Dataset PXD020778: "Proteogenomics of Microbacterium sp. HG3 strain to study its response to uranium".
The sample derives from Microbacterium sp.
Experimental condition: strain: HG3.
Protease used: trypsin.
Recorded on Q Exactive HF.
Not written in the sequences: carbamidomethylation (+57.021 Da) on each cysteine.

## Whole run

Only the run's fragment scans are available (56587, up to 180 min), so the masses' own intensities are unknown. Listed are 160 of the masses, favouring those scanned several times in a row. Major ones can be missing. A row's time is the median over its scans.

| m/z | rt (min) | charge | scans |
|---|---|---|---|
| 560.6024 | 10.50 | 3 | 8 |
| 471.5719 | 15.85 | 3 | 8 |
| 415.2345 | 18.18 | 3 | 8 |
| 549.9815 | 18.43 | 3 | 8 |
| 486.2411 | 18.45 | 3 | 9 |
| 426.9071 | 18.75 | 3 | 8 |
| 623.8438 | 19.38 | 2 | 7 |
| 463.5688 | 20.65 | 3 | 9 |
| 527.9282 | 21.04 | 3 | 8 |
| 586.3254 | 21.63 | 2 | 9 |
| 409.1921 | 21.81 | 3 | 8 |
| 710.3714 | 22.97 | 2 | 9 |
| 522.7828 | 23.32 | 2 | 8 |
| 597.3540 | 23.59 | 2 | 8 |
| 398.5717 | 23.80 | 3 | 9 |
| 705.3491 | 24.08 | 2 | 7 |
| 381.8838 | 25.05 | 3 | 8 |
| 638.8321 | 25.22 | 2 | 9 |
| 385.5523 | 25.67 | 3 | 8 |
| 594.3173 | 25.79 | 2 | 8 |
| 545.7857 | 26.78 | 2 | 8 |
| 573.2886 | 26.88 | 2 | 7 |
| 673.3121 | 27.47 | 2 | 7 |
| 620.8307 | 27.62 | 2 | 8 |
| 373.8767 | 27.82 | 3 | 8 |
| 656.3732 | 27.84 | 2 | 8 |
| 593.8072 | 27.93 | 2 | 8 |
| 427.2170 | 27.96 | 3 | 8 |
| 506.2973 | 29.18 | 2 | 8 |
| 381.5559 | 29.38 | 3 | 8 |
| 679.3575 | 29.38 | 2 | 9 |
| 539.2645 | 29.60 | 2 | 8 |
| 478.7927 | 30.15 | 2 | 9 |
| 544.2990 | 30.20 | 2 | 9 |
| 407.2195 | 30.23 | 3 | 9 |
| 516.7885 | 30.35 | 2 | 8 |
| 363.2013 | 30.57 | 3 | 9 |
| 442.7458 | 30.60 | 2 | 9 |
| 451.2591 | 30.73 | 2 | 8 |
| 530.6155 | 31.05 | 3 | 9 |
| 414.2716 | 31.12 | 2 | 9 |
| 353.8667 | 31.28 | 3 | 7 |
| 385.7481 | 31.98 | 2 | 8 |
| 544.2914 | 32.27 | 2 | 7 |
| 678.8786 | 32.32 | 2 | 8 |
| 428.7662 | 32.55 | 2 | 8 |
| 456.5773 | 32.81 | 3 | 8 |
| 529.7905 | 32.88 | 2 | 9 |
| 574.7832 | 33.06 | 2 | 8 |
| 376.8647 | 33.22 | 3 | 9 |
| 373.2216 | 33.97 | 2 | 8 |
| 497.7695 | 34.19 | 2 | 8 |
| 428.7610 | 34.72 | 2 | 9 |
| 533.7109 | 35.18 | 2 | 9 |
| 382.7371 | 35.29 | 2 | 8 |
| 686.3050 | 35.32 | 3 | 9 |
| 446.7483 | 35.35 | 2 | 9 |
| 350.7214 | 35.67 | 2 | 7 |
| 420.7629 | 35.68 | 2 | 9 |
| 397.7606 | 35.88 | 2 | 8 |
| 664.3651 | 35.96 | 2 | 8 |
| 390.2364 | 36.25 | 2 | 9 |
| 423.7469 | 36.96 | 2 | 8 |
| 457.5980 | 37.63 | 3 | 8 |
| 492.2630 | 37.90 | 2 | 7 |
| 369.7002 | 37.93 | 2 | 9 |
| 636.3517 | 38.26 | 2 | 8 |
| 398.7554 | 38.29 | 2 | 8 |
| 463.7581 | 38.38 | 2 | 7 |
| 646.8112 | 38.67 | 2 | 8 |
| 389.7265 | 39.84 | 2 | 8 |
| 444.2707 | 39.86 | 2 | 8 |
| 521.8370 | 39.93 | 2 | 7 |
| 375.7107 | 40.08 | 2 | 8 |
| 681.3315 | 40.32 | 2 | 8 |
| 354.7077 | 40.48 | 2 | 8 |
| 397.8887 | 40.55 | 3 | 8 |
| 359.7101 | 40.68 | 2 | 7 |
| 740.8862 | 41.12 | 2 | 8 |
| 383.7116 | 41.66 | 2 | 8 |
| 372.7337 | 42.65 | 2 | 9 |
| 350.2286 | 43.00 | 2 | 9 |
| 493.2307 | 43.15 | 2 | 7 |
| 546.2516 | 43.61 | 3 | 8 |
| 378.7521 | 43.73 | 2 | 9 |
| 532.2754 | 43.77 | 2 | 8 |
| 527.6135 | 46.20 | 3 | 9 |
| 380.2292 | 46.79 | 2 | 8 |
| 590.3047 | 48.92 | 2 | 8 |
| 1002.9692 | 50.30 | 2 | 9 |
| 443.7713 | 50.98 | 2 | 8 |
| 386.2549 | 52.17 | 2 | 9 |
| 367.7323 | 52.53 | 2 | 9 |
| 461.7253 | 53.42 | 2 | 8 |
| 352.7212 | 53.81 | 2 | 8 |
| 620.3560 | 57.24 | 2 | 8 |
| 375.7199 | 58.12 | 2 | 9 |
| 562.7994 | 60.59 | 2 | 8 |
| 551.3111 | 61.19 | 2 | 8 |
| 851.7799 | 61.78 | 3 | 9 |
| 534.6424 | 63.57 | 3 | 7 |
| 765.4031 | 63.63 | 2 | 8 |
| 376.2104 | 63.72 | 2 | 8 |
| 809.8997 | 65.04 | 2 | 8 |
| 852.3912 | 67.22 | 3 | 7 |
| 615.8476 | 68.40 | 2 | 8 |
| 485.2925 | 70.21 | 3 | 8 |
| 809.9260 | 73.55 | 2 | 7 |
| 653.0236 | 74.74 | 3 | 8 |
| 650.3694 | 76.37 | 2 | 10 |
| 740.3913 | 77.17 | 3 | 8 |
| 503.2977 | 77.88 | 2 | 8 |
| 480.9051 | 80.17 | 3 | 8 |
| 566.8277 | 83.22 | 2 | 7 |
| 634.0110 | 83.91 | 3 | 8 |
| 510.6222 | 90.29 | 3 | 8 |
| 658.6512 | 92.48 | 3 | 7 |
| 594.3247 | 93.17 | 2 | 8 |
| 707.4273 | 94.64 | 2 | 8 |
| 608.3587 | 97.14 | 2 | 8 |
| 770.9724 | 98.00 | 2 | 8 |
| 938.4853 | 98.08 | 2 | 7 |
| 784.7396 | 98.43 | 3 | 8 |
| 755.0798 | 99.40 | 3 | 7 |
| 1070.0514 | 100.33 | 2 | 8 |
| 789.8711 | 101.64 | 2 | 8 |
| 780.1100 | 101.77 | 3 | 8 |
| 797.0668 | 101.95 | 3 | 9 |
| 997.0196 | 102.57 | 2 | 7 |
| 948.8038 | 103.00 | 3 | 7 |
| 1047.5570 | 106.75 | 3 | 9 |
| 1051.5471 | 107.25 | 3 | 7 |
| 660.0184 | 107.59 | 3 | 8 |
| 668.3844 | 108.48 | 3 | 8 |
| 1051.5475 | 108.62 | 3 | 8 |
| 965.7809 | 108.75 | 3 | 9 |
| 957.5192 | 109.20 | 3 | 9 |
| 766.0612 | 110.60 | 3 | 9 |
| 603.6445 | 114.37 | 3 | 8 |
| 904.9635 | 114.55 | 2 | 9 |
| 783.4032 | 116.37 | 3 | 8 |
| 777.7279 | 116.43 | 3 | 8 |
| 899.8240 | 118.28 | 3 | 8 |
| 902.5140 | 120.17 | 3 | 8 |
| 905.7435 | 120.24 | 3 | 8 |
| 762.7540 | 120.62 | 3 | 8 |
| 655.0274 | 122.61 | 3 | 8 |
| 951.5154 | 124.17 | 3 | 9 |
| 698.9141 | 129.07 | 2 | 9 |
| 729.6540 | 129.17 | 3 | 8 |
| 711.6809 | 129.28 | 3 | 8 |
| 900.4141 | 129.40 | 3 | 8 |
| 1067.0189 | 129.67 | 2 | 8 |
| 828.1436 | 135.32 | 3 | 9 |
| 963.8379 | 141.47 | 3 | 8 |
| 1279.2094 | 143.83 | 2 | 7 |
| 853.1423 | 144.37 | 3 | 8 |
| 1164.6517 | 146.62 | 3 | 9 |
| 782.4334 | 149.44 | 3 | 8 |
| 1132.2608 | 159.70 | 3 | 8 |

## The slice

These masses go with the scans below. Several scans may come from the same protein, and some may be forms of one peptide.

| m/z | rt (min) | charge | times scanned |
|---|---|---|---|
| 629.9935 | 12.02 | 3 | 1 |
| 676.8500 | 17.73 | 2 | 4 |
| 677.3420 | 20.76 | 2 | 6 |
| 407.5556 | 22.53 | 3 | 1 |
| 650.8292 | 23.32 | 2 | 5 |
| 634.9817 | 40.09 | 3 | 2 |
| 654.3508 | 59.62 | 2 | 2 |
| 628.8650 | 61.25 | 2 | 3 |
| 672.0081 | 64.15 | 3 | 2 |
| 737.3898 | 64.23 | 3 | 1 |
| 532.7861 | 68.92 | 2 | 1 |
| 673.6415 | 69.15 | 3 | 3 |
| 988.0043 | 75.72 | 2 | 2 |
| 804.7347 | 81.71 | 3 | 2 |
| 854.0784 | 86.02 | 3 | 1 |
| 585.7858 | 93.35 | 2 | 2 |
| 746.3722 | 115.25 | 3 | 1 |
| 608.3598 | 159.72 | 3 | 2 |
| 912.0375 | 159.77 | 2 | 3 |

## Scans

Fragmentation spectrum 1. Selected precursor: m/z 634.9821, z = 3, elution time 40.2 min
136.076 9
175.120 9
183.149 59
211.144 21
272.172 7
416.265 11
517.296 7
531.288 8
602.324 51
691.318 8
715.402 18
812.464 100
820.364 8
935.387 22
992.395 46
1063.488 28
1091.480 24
Ions assigned: 175.120 = y1, 416.265 = y4, 531.288 = y5, 602.324 = y6, 715.402 = y7, 812.464 = y8, 691.318 = b6, 820.364 = b7, 935.387 = b8, 992.395 = b9, 1091.480 = b10, 1063.488 = a10, 183.149 = int(PI-CO), 211.144 = int(PI), 136.076 = immonium Y
Rank 1: YRDGAQEN(deam)GVPIADAVAR
Assignment confidence: very high, 99%

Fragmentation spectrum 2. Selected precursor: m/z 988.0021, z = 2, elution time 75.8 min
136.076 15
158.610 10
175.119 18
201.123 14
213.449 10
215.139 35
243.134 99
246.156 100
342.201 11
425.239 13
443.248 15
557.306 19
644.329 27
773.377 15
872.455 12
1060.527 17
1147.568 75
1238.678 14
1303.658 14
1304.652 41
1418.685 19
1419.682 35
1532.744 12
Ions assigned: no ion series assigned
Rank 1: no peptide assigned

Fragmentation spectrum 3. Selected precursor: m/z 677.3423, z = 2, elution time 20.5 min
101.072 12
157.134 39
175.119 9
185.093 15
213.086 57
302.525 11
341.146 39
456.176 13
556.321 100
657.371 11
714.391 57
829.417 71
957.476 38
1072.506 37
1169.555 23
Ions assigned: 175.119 = y1, 556.321 = y6, 657.371 = y7, 714.391 = y8, 829.417 = y9, 957.476 = y10, 1072.506 = y11, 1169.555 = y12, 157.134 = a2, 185.093 = int(PD-CO), 213.086 = int(PD), 341.146 = int(PDQ), 456.176 = int(PDQN(deam)), 101.072 = immonium Q
Rank 1: ALPDQN(deam)GTPAAAAR
Assignment confidence: very high, 99%

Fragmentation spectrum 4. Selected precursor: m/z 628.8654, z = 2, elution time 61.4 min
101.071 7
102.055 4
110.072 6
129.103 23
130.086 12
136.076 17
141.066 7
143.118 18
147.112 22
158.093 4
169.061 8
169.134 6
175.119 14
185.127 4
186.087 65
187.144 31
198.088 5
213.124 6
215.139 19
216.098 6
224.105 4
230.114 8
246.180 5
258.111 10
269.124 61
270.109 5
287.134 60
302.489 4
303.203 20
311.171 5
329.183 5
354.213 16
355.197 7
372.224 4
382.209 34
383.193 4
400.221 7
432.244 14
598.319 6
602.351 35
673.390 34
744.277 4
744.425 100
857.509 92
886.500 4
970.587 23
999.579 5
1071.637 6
Ions assigned: 147.112 = y1, 246.180 = y2, 303.203 = y3, 432.244 = y4, 602.351 = y6, 673.390 = y7, 744.425 = y8, 857.509 = y9, 970.587 = y10, 1071.637 = y11, 186.087 = b2, 287.134 = b3, 400.221 = b4, 129.103 = y1-H2O, 130.086 = y1-NH3, 169.061 = b2-NH3, 269.124 = b3-H2O, 270.109 = b3-NH3, 382.209 = b4-H2O, 383.193 = b4-NH3, 158.093 = a2, 372.224 = a4, 185.127 = int(IA), 187.144 = int(TL-CO), 198.088 = int(NT-H2O), 215.139 = int(TL), 216.098 = int(NT), 311.171 = int(NTL-H2O), 329.183 = int(NTL), 102.055 = immonium E
Rank 1: ANTLIAAGLEGVK
Assignment confidence: very high, 99%

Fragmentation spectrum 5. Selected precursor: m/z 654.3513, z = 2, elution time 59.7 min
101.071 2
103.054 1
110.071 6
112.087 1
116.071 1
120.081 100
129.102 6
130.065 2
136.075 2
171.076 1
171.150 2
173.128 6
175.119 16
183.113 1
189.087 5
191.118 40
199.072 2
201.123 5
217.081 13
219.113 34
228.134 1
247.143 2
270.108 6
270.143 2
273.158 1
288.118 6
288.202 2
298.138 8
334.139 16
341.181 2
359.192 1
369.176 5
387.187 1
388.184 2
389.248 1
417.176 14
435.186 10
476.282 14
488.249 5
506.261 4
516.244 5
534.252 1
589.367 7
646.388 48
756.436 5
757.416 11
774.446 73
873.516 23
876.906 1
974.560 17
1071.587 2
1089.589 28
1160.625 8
Ions assigned: 175.119 = y1, 288.202 = y2, 389.248 = y3, 476.282 = y4, 589.367 = y5, 646.388 = y6, 774.446 = y7, 873.516 = y8, 974.560 = y9, 1089.589 = y10, 1160.625 = y11, 219.113 = b2, 334.139 = b3, 435.186 = b4, 534.252 = b5, 756.436 = y7-H2O, 757.416 = y7-NH3, 1071.587 = y10-H2O, 417.176 = b4-H2O, 516.244 = b5-H2O, 191.118 = a2, 506.261 = a5, 171.076 = int(ST-H2O), 173.128 = int(TV-CO), 183.113 = int(TV-H2O), 189.087 = int(ST), 199.072 = int(DT-H2O), 201.123 = int(TV), 217.081 = int(DT), 228.134 = int(VQ), 270.108 = int(ADT-H2O), 288.118 = int(ADT), 359.192 = int(GLST), 387.187 = int(ADTV), 101.071 = immonium Q, 112.087 = immonium R-NH3, 120.081 = immonium F
Rank 1: FADTVQGLSTLR
Assignment confidence: very high, 99%
Source protein: Thiol reductant ABC exporter subunit CydD (cydD, A0AAD3ZZ18, Microbacterium maritypicum)

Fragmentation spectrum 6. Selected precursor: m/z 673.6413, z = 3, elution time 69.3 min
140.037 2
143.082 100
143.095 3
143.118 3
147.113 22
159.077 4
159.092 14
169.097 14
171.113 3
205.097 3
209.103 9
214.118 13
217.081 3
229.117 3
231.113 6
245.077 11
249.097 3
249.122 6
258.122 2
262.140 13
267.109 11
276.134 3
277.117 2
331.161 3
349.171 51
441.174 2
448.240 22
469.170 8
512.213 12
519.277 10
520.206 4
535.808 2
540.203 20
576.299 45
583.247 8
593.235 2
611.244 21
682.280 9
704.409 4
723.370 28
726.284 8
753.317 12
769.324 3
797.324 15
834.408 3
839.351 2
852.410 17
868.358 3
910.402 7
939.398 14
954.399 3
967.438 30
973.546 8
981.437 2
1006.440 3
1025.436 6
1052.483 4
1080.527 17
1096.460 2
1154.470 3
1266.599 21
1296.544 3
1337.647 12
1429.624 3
Ions assigned: 147.113 = y1, 262.140 = y2, 349.171 = y3, 448.240 = y4, 519.277 = y5, 576.299 = y6, 723.370 = y7, 852.410 = y8, 967.438 = y9, 1080.527 = y10, 1266.599 = y11, 1337.647 = y12, 143.082 = b2, 214.118 = b3, 682.280 = b7, 753.317 = b8, 939.398 = b9, 1052.483 = b10, 1296.544 = b12, 331.161 = y3-H2O, 834.408 = y8-H2O, 143.118 = int(AV-CO), 159.077 = int(AS), 171.113 = int(AV), 205.097 = int(FG), 209.103 = int(HA), 217.081 = int(DE-CO), 229.117 = int(ID), 245.077 = int(DE), 249.097 = int(EH-H2O), 249.122 = int(EF-CO), 258.122 = int(AW), 267.109 = int(EH), 276.134 = int(FGA), 277.117 = int(EF), 469.170 = int(SDEH), 159.092 = immonium W
Rank 1: AAASDEHAWIDEFGAVSDK
Assignment confidence: very high, 99%

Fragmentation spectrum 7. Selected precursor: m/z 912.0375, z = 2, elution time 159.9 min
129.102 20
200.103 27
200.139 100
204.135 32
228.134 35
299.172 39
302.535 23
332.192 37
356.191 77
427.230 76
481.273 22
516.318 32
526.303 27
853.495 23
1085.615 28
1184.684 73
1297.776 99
Ions assigned: 204.135 = y2, 332.192 = y3, 516.318 = y5, 1085.615 = y10, 1184.684 = y11, 1297.776 = y12, 228.134 = b2, 356.191 = b3, 427.230 = b4, 526.303 = b5, 129.102 = y1-H2O, 200.139 = a2, 200.103 = int(QA), 299.172 = int(QAV)
Rank 1: NLQAVLVDLLDLAIQGK
Assignment confidence: very high, 99%
Source protein: DNA starvation/stationary phase protection protein (NMQ05_11965, A0ACD4B2L5, Microbacterium maritypicum)

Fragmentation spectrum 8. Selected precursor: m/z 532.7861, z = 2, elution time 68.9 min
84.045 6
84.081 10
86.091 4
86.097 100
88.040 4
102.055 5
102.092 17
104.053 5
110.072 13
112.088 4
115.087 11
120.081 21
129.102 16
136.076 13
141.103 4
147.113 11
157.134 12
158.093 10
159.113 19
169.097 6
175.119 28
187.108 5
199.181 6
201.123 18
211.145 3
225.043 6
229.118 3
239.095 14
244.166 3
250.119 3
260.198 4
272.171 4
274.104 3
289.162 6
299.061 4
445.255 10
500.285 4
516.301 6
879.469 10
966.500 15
Ions assigned: no ion series assigned
Rank 1: no reliable match

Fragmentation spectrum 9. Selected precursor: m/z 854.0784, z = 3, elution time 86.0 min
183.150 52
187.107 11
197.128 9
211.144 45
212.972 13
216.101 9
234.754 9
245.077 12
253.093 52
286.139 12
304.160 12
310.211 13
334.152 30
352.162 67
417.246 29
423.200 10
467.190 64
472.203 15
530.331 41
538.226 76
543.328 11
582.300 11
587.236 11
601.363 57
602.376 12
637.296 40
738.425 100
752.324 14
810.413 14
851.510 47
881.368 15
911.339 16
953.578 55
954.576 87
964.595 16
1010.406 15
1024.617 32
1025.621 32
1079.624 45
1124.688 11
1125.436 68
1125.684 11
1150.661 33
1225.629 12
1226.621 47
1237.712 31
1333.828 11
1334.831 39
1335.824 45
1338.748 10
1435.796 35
Ions assigned: 304.160 = y2, 417.246 = y3, 530.331 = y4, 601.363 = y5, 738.425 = y6, 851.510 = y7, 964.595 = y8, 1079.624 = y9, 1150.661 = y10, 1338.748 = y12, 1435.796 = y13, 352.162 = b3, 467.190 = b4, 538.226 = b5, 637.296 = b6, 752.324 = b7, 881.368 = b8, 1010.406 = b9, 1125.436 = b10, 334.152 = b3-H2O, 187.107 = a2, 245.077 = int(DE), 253.093 = int(HD), 286.139 = int(DAV), 423.200 = int(VHDA), 472.203 = int(PTSAD)
Rank 1: DVHDAVDEEDPTSADLLHAIIER
Assignment confidence: very high, 99%
Source protein: DNA starvation/stationary phase protection protein (NMQ05_11965, A0ACD4B2L5, Microbacterium maritypicum)
Likely co-fragmented peptide: REAPQIDSVTGAPLVAPVTLASLPR/3 at m/z 853.48, with 543.328 = y5, 582.300 = b5, 810.413 = b7, 953.578 = y9, 1024.617 = y10, 1333.828 = y13

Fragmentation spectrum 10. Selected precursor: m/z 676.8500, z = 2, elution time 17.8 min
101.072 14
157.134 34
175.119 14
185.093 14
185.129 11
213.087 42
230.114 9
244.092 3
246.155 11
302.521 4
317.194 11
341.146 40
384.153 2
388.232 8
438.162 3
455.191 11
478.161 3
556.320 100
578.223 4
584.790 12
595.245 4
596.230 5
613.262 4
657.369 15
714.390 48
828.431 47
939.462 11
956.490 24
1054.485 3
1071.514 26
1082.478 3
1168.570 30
Compared with scan 3, this peptide measures about 0.98 Da lighter. Recurring here: that scan's y1, y6, y7 and y8. Moved by the same mass: that scan's y9 to 828.431, y10 to 956.490, y11 to 1071.514, y12 to 1168.570.
Ions assigned: 175.119 = y1, 246.155 = y2, 317.194 = y3, 388.232 = y4, 556.320 = y6, 657.369 = y7, 714.390 = y8, 828.431 = y9, 956.490 = y10, 1071.514 = y11, 1168.570 = y12, 584.790 = y12++, 185.129 = b2, 939.462 = y10-NH3, 1054.485 = y11-NH3, 157.134 = a2, 185.093 = int(PD-CO), 213.087 = int(PD), 244.092 = int(DQ), 341.146 = int(PDQ), 455.191 = int(PDQN), 613.262 = int(PDQNGT), 101.072 = immonium Q
Rank 1: ALPDQNGTPAAAAR
Assignment confidence: very high, 99%

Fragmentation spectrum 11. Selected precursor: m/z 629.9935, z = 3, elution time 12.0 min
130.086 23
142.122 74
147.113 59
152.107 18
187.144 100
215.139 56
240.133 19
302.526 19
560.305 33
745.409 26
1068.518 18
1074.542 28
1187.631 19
Ions assigned: 147.113 = y1, 560.305 = y5, 1074.542 = y10, 1187.631 = y11, 215.139 = b2, 130.086 = y1-NH3, 187.144 = a2
Rank 1: LTDNEKLEAEGKADQVK
Assignment confidence: high, 90%
Source protein: CsbD family protein (NMQ05_15320, A0ACD4B4J5, Microbacterium maritypicum)

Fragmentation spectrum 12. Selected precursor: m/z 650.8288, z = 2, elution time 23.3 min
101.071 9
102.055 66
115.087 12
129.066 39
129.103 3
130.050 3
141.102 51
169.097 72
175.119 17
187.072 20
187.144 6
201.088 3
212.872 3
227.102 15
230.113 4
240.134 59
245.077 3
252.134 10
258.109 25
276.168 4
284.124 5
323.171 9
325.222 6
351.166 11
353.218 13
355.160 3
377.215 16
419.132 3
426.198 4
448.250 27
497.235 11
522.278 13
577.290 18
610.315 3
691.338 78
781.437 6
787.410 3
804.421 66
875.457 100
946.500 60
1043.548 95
Ions assigned: 175.119 = y1, 276.168 = y2, 377.215 = y3, 448.250 = y4, 577.290 = y5, 691.338 = y6, 804.421 = y7, 875.457 = y8, 946.500 = y9, 1043.548 = y10, 522.278 = y10++, 129.066 = b2, 258.109 = b3, 355.160 = b4, 426.198 = b5, 497.235 = b6, 610.315 = b7, 101.071 = a2, 230.113 = a3, 141.102 = int(PA-CO), 169.097 = int(PA), 187.072 = int(GE), 201.088 = int(EA), 227.102 = int(EP), 240.134 = int(PAA), 284.124 = int(GEP), 353.218 = int(PAAL), 102.055 = immonium E
Rank 1: AGEPAALNEATTR
Assignment confidence: very high, 99%

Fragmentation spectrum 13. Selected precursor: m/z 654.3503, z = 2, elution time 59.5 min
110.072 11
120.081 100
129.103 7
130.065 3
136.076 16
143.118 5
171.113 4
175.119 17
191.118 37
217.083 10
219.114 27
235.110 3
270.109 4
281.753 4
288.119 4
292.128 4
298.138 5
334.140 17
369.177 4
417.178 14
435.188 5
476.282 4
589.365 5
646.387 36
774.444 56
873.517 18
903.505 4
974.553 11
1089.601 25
Same precursor as scan 5 and at about the same time. The peaks in common include that scan's y1, y4, y5, y6, y7, y8, y9 and y10.
Ions assigned: 175.119 = y1, 476.282 = y4, 589.365 = y5, 646.387 = y6, 774.444 = y7, 873.517 = y8, 974.553 = y9, 1089.601 = y10, 219.114 = b2, 334.140 = b3, 435.188 = b4, 417.178 = b4-H2O, 191.118 = a2, 143.118 = int(GL-CO), 171.113 = int(GL), 217.083 = int(DT), 270.109 = int(ADT-H2O), 288.119 = int(ADT), 120.081 = immonium F
Rank 1: FADTVQGLSTLR
Assignment confidence: very high, 99%
Source protein: Thiol reductant ABC exporter subunit CydD (cydD, A0AAD3ZZ18, Microbacterium maritypicum)

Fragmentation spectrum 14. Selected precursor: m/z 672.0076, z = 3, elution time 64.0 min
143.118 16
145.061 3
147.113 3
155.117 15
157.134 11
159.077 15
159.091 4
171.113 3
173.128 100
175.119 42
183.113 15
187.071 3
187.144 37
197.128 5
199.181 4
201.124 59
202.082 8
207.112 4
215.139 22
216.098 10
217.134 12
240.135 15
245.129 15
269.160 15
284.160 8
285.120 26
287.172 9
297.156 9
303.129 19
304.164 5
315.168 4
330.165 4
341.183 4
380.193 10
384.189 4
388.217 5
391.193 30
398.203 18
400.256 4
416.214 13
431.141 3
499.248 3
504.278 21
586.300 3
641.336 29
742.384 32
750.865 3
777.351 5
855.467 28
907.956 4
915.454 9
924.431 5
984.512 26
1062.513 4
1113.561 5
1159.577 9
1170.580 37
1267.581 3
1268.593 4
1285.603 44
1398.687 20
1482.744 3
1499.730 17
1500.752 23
Ions assigned: 175.119 = y1, 304.164 = y2, 391.193 = y3, 504.278 = y4, 641.336 = y5, 742.384 = y6, 855.467 = y7, 984.512 = y8, 1113.561 = y9, 1170.580 = y10, 1285.603 = y11, 1398.687 = y12, 1499.730 = y13, 201.124 = b2, 315.168 = b4, 1267.581 = y11-H2O, 183.113 = b2-H2O, 240.135 = b3-H2O, 297.156 = b4-H2O, 384.189 = b5-H2O, 173.128 = a2, 287.172 = a4, 145.061 = int(GS), 159.077 = int(TG), 187.071 = int(GE), 187.144 = int(IT-CO), 197.128 = int(IT-H2O), 202.082 = int(GGS), 215.139 = int(IT), 216.098 = int(TGG), 303.129 = int(TGGS), 330.165 = int(TLD), 431.141 = int(DGEE), 1268.593 = y11-H2O M+1
Rank 1: VTGGSITLDGEELTHLSER
Assignment confidence: very high, 99%

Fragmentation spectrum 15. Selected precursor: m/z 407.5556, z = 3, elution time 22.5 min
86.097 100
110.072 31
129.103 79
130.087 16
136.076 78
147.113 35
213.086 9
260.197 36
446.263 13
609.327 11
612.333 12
Ions assigned: 147.113 = y1, 260.197 = y2, 446.263 = y4, 609.327 = y5, 612.333 = b6, 129.103 = y1-H2O, 130.087 = y1-NH3, 213.086 = int(PD), 86.097 = immonium L/I, 136.076 = immonium Y
Rank 1: LKASPDYADIK
Assignment confidence: high, 90%

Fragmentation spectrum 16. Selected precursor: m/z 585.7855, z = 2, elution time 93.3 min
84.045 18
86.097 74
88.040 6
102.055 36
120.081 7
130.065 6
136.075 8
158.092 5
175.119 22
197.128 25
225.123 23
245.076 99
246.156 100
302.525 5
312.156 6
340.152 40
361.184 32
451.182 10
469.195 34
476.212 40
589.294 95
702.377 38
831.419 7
Ions assigned: 175.119 = y1, 246.156 = y2, 361.184 = y3, 476.212 = y4, 589.294 = y5, 702.377 = y6, 831.419 = y7, 225.123 = b2, 340.152 = b3, 469.195 = b4, 158.092 = y1-NH3, 451.182 = b4-H2O, 84.045 = a1, 197.128 = a2, 312.156 = a3, 245.076 = int(DE), 86.097 = immonium L/I, 88.040 = immonium D, 102.055 = immonium E
Rank 1: (pyro)-QLDEIIDDAR
Assignment confidence: very high, 99%
Source protein: DNA starvation/stationary phase protection protein (NMQ05_11965, A0ACD4B2L5, Microbacterium maritypicum)

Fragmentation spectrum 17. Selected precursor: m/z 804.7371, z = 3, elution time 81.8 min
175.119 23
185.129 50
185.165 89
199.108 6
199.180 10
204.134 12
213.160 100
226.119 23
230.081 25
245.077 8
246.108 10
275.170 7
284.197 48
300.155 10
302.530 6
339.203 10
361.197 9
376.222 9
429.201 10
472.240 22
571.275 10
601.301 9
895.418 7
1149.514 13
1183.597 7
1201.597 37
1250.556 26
Ions assigned: 175.119 = y1, 361.197 = y2, 1201.597 = y9, 601.301 = y9++, 213.160 = b2, 284.197 = b3, 1183.597 = y9-H2O, 185.165 = a2, 185.129 = int(LA), 245.077 = int(DE), 246.108 = int(SSA), 300.155 = int(ALD), 429.201 = int(ALDE), 571.275 = int(PSSALD)
Rank 1: VLALDEPSSALDPETEDRLWR
Assignment confidence: high, 90%
Source protein: Thiol reductant ABC exporter subunit CydD (cydD, A0AAD3ZZ18, Microbacterium maritypicum)

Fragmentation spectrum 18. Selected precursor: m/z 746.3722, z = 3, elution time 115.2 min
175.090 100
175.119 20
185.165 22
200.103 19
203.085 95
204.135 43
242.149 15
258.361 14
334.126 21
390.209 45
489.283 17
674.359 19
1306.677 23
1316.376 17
Ions assigned: 204.135 = y2, 1306.677 = y11, 203.085 = b2, 334.126 = b3, 175.090 = a2, 200.103 = int(AQ), 242.149 = int(QL)
Rank 1: MAMAQLDAVLQDLRDYAQGK
Assignment confidence: low, 60%

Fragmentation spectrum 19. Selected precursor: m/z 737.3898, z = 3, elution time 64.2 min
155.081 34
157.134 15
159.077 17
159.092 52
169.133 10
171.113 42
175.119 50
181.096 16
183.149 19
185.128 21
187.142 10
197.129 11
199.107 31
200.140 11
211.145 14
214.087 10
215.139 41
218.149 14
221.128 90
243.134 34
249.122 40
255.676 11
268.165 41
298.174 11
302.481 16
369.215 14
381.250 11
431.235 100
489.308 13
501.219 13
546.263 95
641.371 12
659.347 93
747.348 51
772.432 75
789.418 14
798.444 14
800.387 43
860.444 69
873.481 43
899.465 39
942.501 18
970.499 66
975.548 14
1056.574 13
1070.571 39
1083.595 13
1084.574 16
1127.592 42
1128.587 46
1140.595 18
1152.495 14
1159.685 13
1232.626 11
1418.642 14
Ions assigned: 218.149 = y2, 747.348 = y7, 860.444 = y8, 1070.571 = y10, 1127.592 = y11, 942.501 = y19++, 171.113 = b2, 800.387 = b8, 899.465 = b9, 970.499 = b10, 1083.595 = b11, 1140.595 = b12, 200.140 = y2-H2O, 268.165 = int(IGP), 381.250 = int(IGPL), 1128.587 = y11 M+1
Rank 1: IGRGTEEGVAIGPLIDEDAVAK
Assignment confidence: high, 90%
Likely co-fragmented peptide: TFM(ox)PTAKDEDWTLIDAGQR/3 at m/z 737.68, with 175.119 = y1, 249.122 = b2, 431.235 = y4, 546.263 = y5, 659.347 = y6, 772.432 = y7, 873.481 = y8, 1152.495 = b10

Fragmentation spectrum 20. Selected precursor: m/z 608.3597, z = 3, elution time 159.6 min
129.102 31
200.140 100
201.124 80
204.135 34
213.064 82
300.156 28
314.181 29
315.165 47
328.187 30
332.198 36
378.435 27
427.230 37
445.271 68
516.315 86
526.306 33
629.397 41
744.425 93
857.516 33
Same neutral mass as scan 7, in a different charge state and at about the same time. Shared peaks include scan 7's b4, b5, y2, y3 and y5.
Ions assigned: 204.135 = y2, 332.198 = y3, 445.271 = y4, 516.315 = y5, 629.397 = y6, 744.425 = y7, 857.516 = y8, 427.230 = b4, 526.306 = b5, 129.102 = y1-H2O, 314.181 = y3-H2O, 315.165 = y3-NH3, 200.140 = a2, 300.156 = int(DLA), 328.187 = int(LVD)
Rank 1: NLQAVLVDLLDLAIQGK
Assignment confidence: very high, 99%
Source protein: DNA starvation/stationary phase protection protein (NMQ05_11965, A0ACD4B2L5, Microbacterium maritypicum)

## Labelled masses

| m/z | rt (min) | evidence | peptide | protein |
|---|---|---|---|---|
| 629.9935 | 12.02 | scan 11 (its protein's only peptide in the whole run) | LTDNEKLEAEGKADQVK | CsbD family protein (A0ACD4B4J5) (rests on one peptide) |
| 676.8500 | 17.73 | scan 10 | ALPDQNGTPAAAAR | - |
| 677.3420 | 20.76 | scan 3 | ALPDQN(deam)GTPAAAAR | - |
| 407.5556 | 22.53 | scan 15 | LKASPDYADIK | - |
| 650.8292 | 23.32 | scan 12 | AGEPAALNEATTR | - |
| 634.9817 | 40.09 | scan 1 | YRDGAQEN(deam)GVPIADAVAR | - |
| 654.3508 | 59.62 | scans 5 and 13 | FADTVQGLSTLR | cydD |
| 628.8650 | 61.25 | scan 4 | ANTLIAAGLEGVK | - |
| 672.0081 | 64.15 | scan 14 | VTGGSITLDGEELTHLSER | - |
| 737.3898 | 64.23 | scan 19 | IGRGTEEGVAIGPLIDEDAVAK | - |
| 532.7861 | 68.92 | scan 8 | unassigned | - |
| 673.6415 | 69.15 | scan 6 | AAASDEHAWIDEFGAVSDK | - |
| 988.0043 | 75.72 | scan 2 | unassigned | - |
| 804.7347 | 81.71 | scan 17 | VLALDEPSSALDPETEDRLWR | cydD |
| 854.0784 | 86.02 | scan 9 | DVHDAVDEEDPTSADLLHAIIER | DNA starvation/stationary phase protection protein (A0ACD4B2L5) |
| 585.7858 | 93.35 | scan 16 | (pyro)-QLDEIIDDAR | DNA starvation/stationary phase protection protein (A0ACD4B2L5) |
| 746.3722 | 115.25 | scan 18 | MAMAQLDAVLQDLRDYAQGK (uncertain) | - |
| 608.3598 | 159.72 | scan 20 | NLQAVLVDLLDLAIQGK | DNA starvation/stationary phase protection protein (A0ACD4B2L5) |
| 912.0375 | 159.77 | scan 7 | NLQAVLVDLLDLAIQGK | DNA starvation/stationary phase protection protein (A0ACD4B2L5) |

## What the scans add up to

- Scans 5, 13 and 17: 2 peptides of Thiol reductant ABC exporter subunit CydD (cydD, A0AAD3ZZ18, Microbacterium maritypicum). These scans cover residues 196-207 and 505-525 of its 560 residues.
- Scans 7, 9, 16 and 20: 3 peptides of DNA starvation/stationary phase protection protein (NMQ05_11965, A0ACD4B2L5, Microbacterium maritypicum). These scans cover residues 38-54, 71-80 and 140-162 of its 180 residues.